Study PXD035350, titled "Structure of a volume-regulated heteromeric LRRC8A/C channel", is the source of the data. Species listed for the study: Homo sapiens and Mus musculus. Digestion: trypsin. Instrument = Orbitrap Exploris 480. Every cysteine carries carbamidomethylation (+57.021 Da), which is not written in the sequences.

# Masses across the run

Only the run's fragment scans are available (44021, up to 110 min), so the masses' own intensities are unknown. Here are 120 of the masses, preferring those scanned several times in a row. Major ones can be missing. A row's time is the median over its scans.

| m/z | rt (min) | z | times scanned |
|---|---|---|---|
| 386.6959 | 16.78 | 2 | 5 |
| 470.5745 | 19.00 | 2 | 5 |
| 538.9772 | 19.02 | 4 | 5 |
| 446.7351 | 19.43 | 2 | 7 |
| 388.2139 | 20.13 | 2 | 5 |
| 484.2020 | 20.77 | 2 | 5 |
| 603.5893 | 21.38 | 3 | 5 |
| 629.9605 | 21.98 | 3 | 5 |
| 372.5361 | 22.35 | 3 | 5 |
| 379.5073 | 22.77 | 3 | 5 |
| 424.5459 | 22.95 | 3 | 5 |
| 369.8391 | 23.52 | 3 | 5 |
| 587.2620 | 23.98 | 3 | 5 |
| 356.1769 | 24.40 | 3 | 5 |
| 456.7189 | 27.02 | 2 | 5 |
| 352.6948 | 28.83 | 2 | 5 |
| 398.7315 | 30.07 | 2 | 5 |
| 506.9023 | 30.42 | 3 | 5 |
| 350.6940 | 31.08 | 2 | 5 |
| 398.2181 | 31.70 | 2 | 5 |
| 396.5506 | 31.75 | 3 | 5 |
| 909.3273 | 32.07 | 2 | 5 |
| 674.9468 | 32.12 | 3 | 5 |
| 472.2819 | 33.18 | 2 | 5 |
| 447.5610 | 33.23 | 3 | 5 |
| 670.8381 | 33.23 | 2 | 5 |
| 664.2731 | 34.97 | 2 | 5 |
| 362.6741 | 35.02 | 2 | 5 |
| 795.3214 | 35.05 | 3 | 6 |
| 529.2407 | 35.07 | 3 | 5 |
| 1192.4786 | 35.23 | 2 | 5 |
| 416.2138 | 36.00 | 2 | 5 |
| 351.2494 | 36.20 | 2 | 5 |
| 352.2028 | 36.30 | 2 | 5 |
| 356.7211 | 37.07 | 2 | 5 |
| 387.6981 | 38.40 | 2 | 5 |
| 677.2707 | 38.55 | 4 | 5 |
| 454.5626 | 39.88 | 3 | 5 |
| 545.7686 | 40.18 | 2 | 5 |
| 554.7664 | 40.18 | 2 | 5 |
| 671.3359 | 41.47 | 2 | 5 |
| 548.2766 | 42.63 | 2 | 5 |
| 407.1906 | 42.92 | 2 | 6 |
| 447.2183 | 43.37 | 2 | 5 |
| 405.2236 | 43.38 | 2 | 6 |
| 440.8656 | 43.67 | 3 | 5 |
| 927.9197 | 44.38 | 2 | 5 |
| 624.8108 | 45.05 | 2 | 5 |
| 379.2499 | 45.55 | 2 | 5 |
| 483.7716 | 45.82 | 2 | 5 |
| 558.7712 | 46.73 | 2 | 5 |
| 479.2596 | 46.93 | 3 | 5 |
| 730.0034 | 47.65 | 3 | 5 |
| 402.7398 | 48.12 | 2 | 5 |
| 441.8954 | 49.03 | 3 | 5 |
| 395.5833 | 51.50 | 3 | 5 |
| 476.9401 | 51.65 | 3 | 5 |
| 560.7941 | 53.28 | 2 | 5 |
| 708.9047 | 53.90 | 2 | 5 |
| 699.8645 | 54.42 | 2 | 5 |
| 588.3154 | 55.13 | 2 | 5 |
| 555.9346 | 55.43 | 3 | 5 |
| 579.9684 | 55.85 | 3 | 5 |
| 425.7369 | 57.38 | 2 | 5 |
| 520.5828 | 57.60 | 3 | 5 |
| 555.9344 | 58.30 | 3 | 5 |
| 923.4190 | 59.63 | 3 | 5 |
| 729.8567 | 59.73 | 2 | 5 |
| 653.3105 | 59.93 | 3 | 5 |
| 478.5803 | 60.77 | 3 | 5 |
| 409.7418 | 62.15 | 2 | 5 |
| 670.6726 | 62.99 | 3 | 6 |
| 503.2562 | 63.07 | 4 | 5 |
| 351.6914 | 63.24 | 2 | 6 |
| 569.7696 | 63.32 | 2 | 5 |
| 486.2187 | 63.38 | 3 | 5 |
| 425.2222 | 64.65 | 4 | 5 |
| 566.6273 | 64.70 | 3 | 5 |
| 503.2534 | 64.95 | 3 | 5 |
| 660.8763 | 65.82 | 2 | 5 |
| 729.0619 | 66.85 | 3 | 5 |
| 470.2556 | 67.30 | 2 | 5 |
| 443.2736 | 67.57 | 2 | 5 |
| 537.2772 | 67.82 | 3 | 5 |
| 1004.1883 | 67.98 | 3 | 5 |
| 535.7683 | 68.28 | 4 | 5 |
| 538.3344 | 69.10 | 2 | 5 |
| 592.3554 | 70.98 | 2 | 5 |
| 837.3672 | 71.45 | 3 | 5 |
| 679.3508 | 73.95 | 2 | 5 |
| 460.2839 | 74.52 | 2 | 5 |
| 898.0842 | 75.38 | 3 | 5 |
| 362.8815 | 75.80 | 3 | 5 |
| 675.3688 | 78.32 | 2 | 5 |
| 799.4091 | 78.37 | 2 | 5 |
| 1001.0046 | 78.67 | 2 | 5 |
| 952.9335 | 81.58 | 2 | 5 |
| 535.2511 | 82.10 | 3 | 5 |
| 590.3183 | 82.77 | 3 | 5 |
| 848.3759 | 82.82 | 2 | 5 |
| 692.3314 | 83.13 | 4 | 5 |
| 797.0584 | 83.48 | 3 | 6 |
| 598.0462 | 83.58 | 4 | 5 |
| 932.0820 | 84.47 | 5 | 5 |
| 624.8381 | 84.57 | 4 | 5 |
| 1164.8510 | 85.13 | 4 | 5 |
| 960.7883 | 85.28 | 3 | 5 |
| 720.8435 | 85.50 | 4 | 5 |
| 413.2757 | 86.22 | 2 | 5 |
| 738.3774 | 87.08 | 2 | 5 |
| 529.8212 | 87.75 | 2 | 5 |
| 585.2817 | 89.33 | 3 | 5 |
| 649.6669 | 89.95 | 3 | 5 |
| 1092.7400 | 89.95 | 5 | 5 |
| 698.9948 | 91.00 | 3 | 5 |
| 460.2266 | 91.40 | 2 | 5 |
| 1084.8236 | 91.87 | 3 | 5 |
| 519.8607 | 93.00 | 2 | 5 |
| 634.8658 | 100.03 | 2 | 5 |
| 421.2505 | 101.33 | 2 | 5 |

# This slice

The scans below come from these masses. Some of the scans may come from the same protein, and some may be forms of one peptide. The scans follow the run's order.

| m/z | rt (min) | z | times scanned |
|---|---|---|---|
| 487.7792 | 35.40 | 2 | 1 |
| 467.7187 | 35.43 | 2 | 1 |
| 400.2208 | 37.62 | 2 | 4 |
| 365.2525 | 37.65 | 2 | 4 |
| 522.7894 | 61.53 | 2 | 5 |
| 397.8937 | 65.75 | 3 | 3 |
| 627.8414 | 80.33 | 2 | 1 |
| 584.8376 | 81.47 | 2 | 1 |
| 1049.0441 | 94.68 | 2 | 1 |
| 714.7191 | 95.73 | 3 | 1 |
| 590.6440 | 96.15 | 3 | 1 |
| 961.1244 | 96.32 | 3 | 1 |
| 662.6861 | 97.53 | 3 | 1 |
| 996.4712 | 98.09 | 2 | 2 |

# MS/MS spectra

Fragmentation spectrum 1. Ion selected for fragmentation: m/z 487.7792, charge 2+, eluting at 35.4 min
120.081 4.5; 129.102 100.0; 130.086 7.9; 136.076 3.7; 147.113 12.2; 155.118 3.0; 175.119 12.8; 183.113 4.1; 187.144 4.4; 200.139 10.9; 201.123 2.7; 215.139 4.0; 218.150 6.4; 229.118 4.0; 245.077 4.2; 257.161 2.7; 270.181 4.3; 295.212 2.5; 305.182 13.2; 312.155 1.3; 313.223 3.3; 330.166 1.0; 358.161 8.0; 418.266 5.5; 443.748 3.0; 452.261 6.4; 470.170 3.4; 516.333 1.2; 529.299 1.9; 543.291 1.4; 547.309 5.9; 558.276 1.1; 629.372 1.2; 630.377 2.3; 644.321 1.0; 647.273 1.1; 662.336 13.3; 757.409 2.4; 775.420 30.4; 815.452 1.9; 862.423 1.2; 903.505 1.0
Interpretation: AKLDELSAK
ID confidence: 0.99
Ion assignments:
  129.102 y1-H2O
  775.420 y7
  662.336 y6
  305.182 y3
  147.113 y1
  200.139 b2
  358.161 internal LDE
  130.086 y1-NH3
  452.261 y8(2+)
  218.150 y2
  547.309 y5
  418.266 y4
  245.077 internal DE
  183.113 b2-NH3
  229.118 internal LD
  313.223 b3
  443.748 y8-NH3(2+)
  201.123 y2-NH3
  295.212 b3-H2O
  757.409 b7
  529.299 y5-H2O
  312.155 internal ELS-H2O
  330.166 internal ELS
  644.321 y6-H2O

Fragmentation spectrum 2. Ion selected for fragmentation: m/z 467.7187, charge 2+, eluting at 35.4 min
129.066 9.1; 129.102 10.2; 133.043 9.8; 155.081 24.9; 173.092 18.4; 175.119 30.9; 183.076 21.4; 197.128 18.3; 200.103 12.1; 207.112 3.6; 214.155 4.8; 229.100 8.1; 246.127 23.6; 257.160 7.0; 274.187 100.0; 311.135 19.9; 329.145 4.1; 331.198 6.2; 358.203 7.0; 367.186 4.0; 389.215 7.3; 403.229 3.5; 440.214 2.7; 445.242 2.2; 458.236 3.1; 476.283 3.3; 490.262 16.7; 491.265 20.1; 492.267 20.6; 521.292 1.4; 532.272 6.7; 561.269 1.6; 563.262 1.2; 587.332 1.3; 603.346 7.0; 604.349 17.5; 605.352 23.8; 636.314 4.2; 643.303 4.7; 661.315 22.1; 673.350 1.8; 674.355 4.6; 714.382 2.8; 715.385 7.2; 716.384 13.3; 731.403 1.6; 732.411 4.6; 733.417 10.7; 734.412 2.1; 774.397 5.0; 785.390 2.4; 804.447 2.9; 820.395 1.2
Interpretation: CLEEEVR
ID confidence: 0.99
Ion assignments:
  274.187 y2
  175.119 y1
  246.127 a2
  661.315 y5
  133.043 a1
  257.160 y2-NH3
  532.272 y4
  774.397 y6
  643.303 y5-H2O
  403.229 y3

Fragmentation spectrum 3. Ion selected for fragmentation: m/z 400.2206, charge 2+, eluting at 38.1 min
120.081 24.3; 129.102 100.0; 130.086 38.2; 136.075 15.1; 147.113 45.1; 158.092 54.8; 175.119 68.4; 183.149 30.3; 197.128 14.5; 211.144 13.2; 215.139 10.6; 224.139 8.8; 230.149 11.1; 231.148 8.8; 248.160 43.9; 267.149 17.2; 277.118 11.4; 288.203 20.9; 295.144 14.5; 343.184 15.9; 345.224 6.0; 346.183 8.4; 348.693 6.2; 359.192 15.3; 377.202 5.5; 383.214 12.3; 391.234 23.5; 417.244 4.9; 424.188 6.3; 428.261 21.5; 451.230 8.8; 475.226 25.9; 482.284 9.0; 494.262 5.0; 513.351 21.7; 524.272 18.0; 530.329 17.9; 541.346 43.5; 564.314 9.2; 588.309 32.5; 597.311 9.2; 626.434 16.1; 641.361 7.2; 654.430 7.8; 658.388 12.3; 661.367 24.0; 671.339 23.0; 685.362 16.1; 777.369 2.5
Interpretation: no peptide assigned

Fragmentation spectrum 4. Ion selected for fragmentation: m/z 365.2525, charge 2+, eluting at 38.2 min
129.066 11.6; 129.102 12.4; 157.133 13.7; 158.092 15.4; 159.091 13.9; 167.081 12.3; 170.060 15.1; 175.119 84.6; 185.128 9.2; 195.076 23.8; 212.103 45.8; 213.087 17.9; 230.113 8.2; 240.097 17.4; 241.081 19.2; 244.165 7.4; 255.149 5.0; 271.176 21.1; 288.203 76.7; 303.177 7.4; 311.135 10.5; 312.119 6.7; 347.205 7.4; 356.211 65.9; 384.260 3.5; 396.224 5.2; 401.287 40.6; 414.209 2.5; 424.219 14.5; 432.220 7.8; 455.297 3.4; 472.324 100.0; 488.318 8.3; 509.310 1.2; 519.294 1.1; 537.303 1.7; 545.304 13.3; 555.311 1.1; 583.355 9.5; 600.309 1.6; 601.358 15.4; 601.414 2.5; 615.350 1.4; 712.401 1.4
Interpretation: KLGGVKK
ID confidence: 0.55
Ion assignments:
  129.102 y1-H2O
  488.318 y5
  455.297 b5
  601.414 y6

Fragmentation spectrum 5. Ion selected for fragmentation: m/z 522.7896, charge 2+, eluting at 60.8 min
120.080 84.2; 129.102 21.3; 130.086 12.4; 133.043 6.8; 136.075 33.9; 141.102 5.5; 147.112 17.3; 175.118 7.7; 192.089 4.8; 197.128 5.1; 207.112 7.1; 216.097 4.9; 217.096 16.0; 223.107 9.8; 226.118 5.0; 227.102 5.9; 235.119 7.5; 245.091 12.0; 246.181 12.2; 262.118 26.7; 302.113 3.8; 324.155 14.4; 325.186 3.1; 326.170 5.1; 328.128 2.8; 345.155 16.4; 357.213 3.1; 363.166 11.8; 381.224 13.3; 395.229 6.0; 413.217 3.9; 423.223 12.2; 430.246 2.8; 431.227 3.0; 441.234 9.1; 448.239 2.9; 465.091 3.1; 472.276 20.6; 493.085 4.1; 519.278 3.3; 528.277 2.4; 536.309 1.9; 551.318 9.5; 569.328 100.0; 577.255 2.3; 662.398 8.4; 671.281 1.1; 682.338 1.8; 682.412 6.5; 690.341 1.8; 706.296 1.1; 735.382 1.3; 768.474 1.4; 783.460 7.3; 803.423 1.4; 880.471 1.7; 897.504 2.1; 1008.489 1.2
Interpretation: FNTLPPEVK
ID confidence: 0.99
Ion assignments:
  569.328 y5
  120.080 immonium F
  262.118 b2
  129.102 y1-H2O
  472.276 y4
  147.112 y1
  345.155 b3-H2O
  324.155 internal PPE
  130.086 y1-NH3
  246.181 y2
  423.223 internal PPEV
  245.091 b2-NH3
  363.166 b3
  551.318 y5-H2O
  783.460 y7
  682.412 y6
  227.102 internal PE
  326.170 internal PEV
  216.097 internal NT
  357.213 y3-H2O
  897.504 y8

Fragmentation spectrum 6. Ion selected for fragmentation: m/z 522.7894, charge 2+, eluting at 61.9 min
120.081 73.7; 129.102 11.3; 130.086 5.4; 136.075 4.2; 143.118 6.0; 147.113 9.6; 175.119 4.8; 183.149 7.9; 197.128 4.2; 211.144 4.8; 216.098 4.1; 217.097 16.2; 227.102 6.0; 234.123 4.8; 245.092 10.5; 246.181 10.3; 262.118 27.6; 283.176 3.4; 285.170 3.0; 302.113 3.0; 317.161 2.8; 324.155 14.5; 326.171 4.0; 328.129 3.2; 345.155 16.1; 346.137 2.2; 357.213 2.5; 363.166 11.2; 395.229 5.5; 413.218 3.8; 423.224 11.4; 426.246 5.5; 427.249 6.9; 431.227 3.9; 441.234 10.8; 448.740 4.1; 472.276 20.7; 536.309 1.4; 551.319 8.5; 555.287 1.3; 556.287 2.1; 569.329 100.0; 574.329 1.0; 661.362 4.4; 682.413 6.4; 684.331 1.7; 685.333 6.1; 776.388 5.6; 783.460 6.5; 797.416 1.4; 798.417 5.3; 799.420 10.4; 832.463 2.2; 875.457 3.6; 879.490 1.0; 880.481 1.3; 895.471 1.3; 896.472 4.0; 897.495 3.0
The same precursor as scan 5. The peaks in common include that scan's b3, y1, y2, y4, y5, y6, y7 and y8.
Interpretation: FNTLPPEVK
ID confidence: 0.99
Ion assignments:
  569.329 y5
  120.081 immonium F
  262.118 b2
  472.276 y4
  345.155 b3-H2O
  324.155 internal PPE
  423.224 internal PPEV
  129.102 y1-H2O
  363.166 b3
  245.092 b2-NH3
  246.181 y2
  147.113 y1
  551.319 y5-H2O
  183.149 internal LP-CO
  783.460 y7
  682.413 y6
  227.102 internal PE
  130.086 y1-NH3
  234.123 a2
  211.144 internal LP
  216.098 internal NT
  326.171 internal PEV
  285.170 y5(2+)
  897.495 y8
  357.213 y3-H2O
  346.137 b3-NH3
  555.287 b5-H2O
  880.481 y8-NH3
  879.490 y8-H2O

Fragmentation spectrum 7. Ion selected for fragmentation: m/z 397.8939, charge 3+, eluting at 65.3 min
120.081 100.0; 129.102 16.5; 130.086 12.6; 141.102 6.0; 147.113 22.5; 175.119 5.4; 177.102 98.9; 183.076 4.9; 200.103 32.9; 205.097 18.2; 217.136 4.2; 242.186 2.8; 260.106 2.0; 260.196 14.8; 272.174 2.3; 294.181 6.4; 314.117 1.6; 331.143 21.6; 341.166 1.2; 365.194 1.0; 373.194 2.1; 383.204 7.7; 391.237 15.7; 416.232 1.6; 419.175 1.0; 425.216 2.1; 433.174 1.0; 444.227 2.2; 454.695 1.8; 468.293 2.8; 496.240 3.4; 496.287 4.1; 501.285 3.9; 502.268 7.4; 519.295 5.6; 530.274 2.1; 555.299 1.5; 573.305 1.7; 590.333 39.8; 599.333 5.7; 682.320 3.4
Interpretation: no peptide assigned

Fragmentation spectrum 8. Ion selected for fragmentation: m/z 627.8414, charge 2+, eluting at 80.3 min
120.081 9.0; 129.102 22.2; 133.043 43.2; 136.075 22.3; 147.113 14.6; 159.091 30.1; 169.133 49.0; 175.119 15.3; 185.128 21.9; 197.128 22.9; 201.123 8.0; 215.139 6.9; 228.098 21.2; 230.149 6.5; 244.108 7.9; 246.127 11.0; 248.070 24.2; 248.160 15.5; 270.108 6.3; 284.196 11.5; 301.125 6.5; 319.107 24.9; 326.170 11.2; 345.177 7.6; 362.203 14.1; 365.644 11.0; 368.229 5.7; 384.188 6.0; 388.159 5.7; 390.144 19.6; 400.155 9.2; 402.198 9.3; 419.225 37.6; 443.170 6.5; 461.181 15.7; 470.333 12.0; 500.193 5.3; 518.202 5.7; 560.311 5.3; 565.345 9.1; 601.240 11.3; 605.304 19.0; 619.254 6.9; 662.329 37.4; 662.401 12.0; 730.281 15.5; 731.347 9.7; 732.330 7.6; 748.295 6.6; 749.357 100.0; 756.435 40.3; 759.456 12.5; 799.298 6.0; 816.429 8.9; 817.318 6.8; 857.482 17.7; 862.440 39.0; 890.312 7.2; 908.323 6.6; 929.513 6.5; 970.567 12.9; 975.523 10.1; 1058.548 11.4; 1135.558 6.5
Interpretation: PVELGECPLLK
ID confidence: 0.75
Ion assignments:
  169.133 a2
  133.043 immonium C(cam)
  197.128 b2
  129.102 y1-H2O
  147.113 y1
  470.333 y4
  1058.548 y9
  326.170 b3
  816.429 y7
  929.513 y8

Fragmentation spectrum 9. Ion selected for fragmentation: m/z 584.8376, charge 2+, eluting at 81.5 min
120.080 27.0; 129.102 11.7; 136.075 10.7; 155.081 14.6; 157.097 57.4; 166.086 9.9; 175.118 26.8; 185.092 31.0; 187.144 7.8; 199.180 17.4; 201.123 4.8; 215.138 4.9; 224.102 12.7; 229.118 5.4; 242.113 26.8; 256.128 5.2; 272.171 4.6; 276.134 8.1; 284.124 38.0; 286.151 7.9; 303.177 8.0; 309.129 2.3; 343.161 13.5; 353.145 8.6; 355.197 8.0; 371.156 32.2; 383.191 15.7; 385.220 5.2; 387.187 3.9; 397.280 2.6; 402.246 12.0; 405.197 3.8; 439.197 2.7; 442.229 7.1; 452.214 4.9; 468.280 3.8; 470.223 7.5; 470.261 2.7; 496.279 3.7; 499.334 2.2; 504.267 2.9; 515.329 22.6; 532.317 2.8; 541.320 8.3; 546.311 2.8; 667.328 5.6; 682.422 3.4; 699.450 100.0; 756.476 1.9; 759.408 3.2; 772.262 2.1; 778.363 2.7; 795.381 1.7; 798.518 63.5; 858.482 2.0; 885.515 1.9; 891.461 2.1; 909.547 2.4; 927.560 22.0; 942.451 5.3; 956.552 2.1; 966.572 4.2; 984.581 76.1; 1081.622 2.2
Interpretation: SPGEVLALVQR
ID confidence: 0.99
Ion assignments:
  699.450 y6
  984.581 y9
  798.518 y7
  157.097 a2
  284.124 internal PGE
  371.156 b4
  185.092 b2
  175.118 y1
  242.113 b3
  515.329 y4
  927.560 y8
  383.191 internal PGEV
  155.081 internal PG
  343.161 a4
  224.102 b3-H2O
  402.246 y3
  353.145 b4-H2O
  541.320 y10(2+)
  303.177 y2
  286.151 y2-NH3
  470.223 b5
  442.229 a5
  229.118 internal EV
  385.220 y3-NH3
  452.214 b5-H2O
  201.123 internal EV-CO
  966.572 y9-H2O
  496.279 internal PGEVL
  682.422 y6-NH3
  532.317 y10-H2O(2+)
  397.280 internal VLAL
  909.547 y8-H2O

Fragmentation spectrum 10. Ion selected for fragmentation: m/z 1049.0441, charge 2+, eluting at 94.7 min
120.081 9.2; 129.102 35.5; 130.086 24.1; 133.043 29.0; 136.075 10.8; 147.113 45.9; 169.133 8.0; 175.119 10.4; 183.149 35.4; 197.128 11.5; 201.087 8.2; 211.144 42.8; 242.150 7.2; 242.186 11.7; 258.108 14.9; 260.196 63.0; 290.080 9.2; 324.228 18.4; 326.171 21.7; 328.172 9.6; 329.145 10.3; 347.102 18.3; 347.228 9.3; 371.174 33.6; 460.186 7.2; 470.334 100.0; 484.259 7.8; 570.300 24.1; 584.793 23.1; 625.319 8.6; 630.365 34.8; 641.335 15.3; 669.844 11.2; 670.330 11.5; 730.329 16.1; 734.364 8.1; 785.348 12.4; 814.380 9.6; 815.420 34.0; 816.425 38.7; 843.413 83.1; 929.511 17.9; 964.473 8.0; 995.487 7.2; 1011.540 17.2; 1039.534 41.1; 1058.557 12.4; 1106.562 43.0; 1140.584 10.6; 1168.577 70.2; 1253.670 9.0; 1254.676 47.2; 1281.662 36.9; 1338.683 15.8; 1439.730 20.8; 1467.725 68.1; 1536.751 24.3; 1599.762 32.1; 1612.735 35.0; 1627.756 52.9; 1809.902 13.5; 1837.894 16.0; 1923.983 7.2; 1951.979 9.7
Interpretation: GNRLECLPVELGECPLLK
ID confidence: 0.99
Ion assignments:
  470.334 y4
  843.413 b7
  1168.577 b10
  1467.725 b13
  260.196 y2
  1627.756 b14
  1254.676 y11
  147.113 y1
  211.144 internal LP
  1039.534 b9
  816.425 y7
  1281.662 b11
  129.102 y1-H2O
  183.149 internal LP-CO
  630.365 y5
  815.420 a7
  371.174 internal CLP
  1599.762 a14
  133.043 immonium C(cam)
  130.086 y1-NH3
  570.300 b5
  584.793 b10(2+)
  326.171 internal PVE
  1439.730 a13
  324.228 internal PLL
  347.102 internal GEC
  929.511 y8
  1011.540 a9
  730.329 b6
  1837.894 b16
  1338.683 b12
  641.335 b11(2+)
  1809.902 a16
  1058.557 y9
  242.186 y2-H2O
  197.128 internal PV
  669.844 b12(2+)
  1140.584 a10
  328.172 b3
  814.380 b14(2+)
  290.080 internal EC
  1253.670 a11
  625.319 internal PVELGE
  734.364 b13(2+)
  169.133 internal PV-CO
  484.259 internal CPLL
  460.186 internal LGEC

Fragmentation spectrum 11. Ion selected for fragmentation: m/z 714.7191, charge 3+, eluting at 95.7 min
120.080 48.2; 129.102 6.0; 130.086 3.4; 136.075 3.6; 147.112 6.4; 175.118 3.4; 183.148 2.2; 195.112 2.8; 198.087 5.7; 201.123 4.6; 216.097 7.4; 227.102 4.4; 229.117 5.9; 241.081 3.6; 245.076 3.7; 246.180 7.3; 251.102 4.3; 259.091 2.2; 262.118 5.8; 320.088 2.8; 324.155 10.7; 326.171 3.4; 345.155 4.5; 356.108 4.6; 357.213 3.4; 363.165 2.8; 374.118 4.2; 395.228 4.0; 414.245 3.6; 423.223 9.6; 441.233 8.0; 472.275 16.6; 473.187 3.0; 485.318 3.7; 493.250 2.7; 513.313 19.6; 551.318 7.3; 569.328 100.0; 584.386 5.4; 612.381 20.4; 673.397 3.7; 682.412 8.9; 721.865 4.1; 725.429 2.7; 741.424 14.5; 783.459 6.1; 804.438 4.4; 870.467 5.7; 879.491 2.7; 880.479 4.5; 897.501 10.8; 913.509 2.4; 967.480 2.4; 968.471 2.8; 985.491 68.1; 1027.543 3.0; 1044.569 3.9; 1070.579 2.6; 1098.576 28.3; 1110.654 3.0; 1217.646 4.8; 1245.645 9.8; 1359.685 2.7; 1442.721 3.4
Compared with scan 5, this peptide measures about 1097.57 Da heavier. Recurring here: that scan's y1, y2, y4, y5, y6, y7 and y8. Shifted by that mass: that scan's b2 to 1359.685 (b12 here).
Interpretation: RSGLVVEEDLFNTLPPEVK
ID confidence: 0.99
Ion assignments:
  569.328 y5
  985.491 b9
  120.080 immonium F
  1098.576 b10
  612.381 b6
  513.313 b5
  472.275 y4
  741.424 b7
  897.501 y8
  324.155 internal PPE
  1245.645 b11
  423.223 internal PPEV
  682.412 y6
  216.097 internal NT
  246.180 y2
  551.318 y5-H2O
  147.112 y1
  783.459 y7
  129.102 y1-H2O
  229.117 internal VE
  262.118 internal FN
  870.467 b8
  198.087 internal NT-H2O
  584.386 a6
  1217.646 a11
  201.123 internal VE-CO
  356.108 internal EED-H2O
  345.155 internal FNT-H2O
  880.479 y8-NH3
  227.102 internal PE
  374.118 internal EED
  721.865 b13-H2O(2+)
  1044.569 y9
  245.076 internal ED
  485.318 a5
  414.245 b4
  241.081 internal EE-H2O
  357.213 y3-H2O
  130.086 y1-NH3
  1442.721 b13-H2O
  326.171 internal PEV
  473.187 internal VEED
  1027.543 y9-NH3
  968.471 b9-NH3
  363.165 internal FNT
  195.112 internal PP
  493.250 b9(2+)
  879.491 y8-H2O
  1359.685 b12
  1070.579 a10
  967.480 b9-H2O
  259.091 internal EE

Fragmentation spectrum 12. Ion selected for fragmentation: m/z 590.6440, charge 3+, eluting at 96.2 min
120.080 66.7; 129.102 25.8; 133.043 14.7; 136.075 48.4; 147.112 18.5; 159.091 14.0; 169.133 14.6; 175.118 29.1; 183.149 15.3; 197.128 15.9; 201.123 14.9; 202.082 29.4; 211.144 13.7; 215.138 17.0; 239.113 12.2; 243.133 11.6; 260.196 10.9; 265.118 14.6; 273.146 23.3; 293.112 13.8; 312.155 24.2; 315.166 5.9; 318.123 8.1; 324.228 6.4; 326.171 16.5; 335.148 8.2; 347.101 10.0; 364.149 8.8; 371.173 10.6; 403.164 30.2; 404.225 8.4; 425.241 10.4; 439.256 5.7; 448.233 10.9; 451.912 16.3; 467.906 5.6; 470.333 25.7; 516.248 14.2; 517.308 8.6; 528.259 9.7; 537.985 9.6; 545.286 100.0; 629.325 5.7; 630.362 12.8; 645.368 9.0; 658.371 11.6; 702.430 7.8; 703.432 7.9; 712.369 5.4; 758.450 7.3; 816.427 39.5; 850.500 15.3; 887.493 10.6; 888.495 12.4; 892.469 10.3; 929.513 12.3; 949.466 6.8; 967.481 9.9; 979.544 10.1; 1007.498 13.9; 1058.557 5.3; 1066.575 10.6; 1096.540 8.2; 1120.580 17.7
Relative to scan 10, the neutral mass is about 327.16 Da lighter. Shared peaks include that scan's y1, y2, y4, y5, y7, y8 and y9. Moved by the same mass: that scan's b5 to 243.133 (b2 here), b6 to 403.164 (b3 here), b7 to 516.248 (b4 here), b9 to 712.369 (b6 here).
Interpretation: LECLPVELGECPLLK
ID confidence: 0.99
Ion assignments:
  816.427 y7
  403.164 b3
  129.102 y1-H2O
  470.333 y4
  147.112 y1
  215.138 a2
  133.043 immonium C(cam)
  516.248 b4
  630.362 y5
  929.513 y8
  243.133 b2
  260.196 y2
  712.369 b6
  1058.557 y9

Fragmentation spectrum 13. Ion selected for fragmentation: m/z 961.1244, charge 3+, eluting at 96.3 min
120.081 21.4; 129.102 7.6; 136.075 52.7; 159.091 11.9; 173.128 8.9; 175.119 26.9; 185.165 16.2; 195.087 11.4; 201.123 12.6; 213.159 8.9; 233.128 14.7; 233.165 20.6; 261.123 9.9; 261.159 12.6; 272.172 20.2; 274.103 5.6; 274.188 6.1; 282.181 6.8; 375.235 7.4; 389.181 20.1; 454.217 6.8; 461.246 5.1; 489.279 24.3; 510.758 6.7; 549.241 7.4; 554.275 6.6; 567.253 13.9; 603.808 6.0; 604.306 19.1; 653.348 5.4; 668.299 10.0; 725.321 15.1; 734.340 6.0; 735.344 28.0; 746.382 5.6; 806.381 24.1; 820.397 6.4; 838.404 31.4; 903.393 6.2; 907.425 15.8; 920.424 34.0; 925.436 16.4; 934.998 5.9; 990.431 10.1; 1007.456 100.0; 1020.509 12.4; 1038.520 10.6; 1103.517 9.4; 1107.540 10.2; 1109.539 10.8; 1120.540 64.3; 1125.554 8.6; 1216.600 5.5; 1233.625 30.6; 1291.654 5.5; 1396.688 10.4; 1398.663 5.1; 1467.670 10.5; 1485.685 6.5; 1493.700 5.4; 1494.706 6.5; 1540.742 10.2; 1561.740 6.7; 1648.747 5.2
Interpretation: GHADSVTGLSLSSEGSYLLSNAMDNTVR
ID confidence: 0.99
Ion assignments:
  1007.456 y9
  1120.540 y10
  136.075 immonium Y
  920.424 y8
  838.404 b9
  1233.625 y11
  735.344 y6
  175.119 y1
  489.279 y4
  806.381 y7
  604.306 y5
  925.436 b10
  907.425 b10-H2O
  725.321 b8
  567.253 b6
  201.123 internal VT
  1020.509 b11-H2O
  195.087 b2
  1038.520 b11
  1467.670 b16-H2O
  1396.688 y12
  1540.742 y14
  1107.540 y21(2+)
  990.431 y9-NH3
  668.299 b7
  1103.517 y10-NH3
  173.128 internal VT-CO
  1125.554 b12
  375.235 y3
  549.241 b6-H2O
  454.217 b10-H2O(2+)
  510.758 b11-H2O(2+)
  554.275 b12-H2O(2+)
  1485.685 b16
  820.397 b9-H2O
  903.393 y8-NH3
  274.188 y2
  734.340 b16-H2O(2+)
  274.103 internal ADS
  1216.600 y11-NH3
  1648.747 b17

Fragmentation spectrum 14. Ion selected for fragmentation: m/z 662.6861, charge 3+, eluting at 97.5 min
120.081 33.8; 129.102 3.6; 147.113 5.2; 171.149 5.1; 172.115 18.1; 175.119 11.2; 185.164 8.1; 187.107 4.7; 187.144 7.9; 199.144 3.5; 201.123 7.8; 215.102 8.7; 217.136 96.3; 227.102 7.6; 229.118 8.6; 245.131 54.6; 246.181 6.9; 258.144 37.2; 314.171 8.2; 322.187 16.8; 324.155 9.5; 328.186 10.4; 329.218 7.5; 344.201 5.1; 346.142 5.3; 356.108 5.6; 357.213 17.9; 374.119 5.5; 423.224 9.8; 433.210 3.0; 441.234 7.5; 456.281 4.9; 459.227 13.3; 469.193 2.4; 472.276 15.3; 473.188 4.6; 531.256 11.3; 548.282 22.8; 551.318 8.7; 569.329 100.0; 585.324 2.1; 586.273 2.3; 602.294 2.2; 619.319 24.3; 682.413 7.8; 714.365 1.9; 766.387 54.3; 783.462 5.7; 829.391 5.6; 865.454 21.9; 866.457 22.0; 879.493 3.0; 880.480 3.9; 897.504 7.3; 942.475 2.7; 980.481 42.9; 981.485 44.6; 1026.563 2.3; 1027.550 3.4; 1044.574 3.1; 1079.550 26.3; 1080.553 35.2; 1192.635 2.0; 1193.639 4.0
Against scan 11, this peptide measures about 156.10 Da lighter. Recurring here: that scan's y1, y2, y4, y5, y6, y7, y8 and y9. Moved by the same mass: scan 11's b4 to 258.144 (b3 here), b5 to 357.213 (b4 here), b6 to 456.281 (b5 here), b7 to 585.324 (b6 here), b8 to 714.365 (b7 here).
Interpretation: SGLVVEEDLFNTLPPEVK
ID confidence: 0.99
Ion assignments:
  569.329 y5
  258.144 b3
  120.081 immonium F
  357.213 b4
  472.276 y4
  328.186 internal VVE
  423.224 internal PPEV
  324.155 internal PPE
  551.318 y5-H2O
  682.413 y6
  329.218 a4
  897.504 y8
  246.181 y2
  783.462 y7
  829.391 b8
  356.108 internal EED-H2O
  374.119 internal EED
  147.113 y1
  456.281 b5
  473.188 internal VEED
  880.480 y8-NH3
  129.102 y1-H2O
  1027.550 y9-NH3
  1044.574 y9
  879.493 y8-H2O
  942.475 b9
  1026.563 y9-H2O
  585.324 b6
  714.365 b7
Probable second peptide in the scan: MLVDVFAPEFR/2 at m/z 662.34, with y1 175.119, b2 245.131, y2 322.187, b3 344.201, b4 459.227, y4 548.282, y5 619.319, y6 766.387, y7 865.454, y8 980.481, y9 1079.550, y10 1192.635

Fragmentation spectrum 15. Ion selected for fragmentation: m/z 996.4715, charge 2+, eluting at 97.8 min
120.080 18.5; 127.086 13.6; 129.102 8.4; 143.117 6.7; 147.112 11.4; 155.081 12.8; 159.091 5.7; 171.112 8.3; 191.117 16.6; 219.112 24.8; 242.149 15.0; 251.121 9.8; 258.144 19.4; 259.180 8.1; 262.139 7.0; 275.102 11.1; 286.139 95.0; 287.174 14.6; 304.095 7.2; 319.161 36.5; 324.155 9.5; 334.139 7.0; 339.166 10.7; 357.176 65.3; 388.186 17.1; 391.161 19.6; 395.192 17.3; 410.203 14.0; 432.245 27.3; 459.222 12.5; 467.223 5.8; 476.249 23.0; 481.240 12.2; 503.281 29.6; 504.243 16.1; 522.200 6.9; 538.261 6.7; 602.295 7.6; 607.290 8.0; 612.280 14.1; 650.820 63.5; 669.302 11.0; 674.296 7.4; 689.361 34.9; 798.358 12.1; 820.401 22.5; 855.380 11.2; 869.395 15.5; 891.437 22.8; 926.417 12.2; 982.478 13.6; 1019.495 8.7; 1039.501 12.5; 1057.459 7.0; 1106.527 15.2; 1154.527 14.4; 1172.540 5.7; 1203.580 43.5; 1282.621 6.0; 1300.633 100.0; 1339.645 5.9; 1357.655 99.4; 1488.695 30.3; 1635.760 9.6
Interpretation: unknown
Several fragments fit a peptide of similar m/z: NGIAFMGPPSQAMWALGDK/2 at m/z 995.98, with y1 147.112, y2 262.139, y3 319.161, y4 432.245, y5 503.281, y6 689.361, y7 820.401, y8 891.437, y9 1019.495, y10 1106.527, y11 1203.580, y12 1300.633, y13 1357.655, y14 1488.695, y15 1635.760

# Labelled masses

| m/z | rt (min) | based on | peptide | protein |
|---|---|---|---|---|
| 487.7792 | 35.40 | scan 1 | AKLDELSAK | SMC3 |
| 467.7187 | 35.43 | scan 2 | CLEEEVR | HAUS5 (or a close relative) |
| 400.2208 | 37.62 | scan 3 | not assigned | - |
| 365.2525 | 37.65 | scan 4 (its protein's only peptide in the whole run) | KLGGVKK (uncertain) | TPD52L3, if the peptide is right (rests on one peptide) |
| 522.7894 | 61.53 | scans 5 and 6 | FNTLPPEVK | LRRC8A |
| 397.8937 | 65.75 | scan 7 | not assigned | - |
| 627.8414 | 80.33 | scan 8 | PVELGECPLLK (uncertain) | LRRC8A, if the peptide is right |
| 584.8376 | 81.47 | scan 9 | SPGEVLALVQR | HAUS5 |
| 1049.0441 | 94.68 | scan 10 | GNRLECLPVELGECPLLK | LRRC8A |
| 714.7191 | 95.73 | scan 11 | RSGLVVEEDLFNTLPPEVK | LRRC8A |
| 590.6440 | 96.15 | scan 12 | LECLPVELGECPLLK | LRRC8A |
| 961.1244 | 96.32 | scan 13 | GHADSVTGLSLSSEGSYLLSNAMDNTVR | SNRNP40 |
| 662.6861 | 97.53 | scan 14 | SGLVVEEDLFNTLPPEVK | LRRC8A |
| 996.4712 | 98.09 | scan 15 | not assigned | - |

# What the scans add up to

- Scans 2 and 9: 2 peptides of HAUS augmin-like complex subunit 5 (HAUS5, O94927). These scans cover residues 417-427 and 446-452 of its 633 residues. 1 of the peptides could also come from a close relative.
- Scans 5, 6, 10, 11, 12 and 14: 5 peptides of Volume-regulated anion channel subunit LRRC8A (LRRC8A, Q8IWT6). These scans cover residues 763-799 of its 810 residues. Scan 8 may belong here too.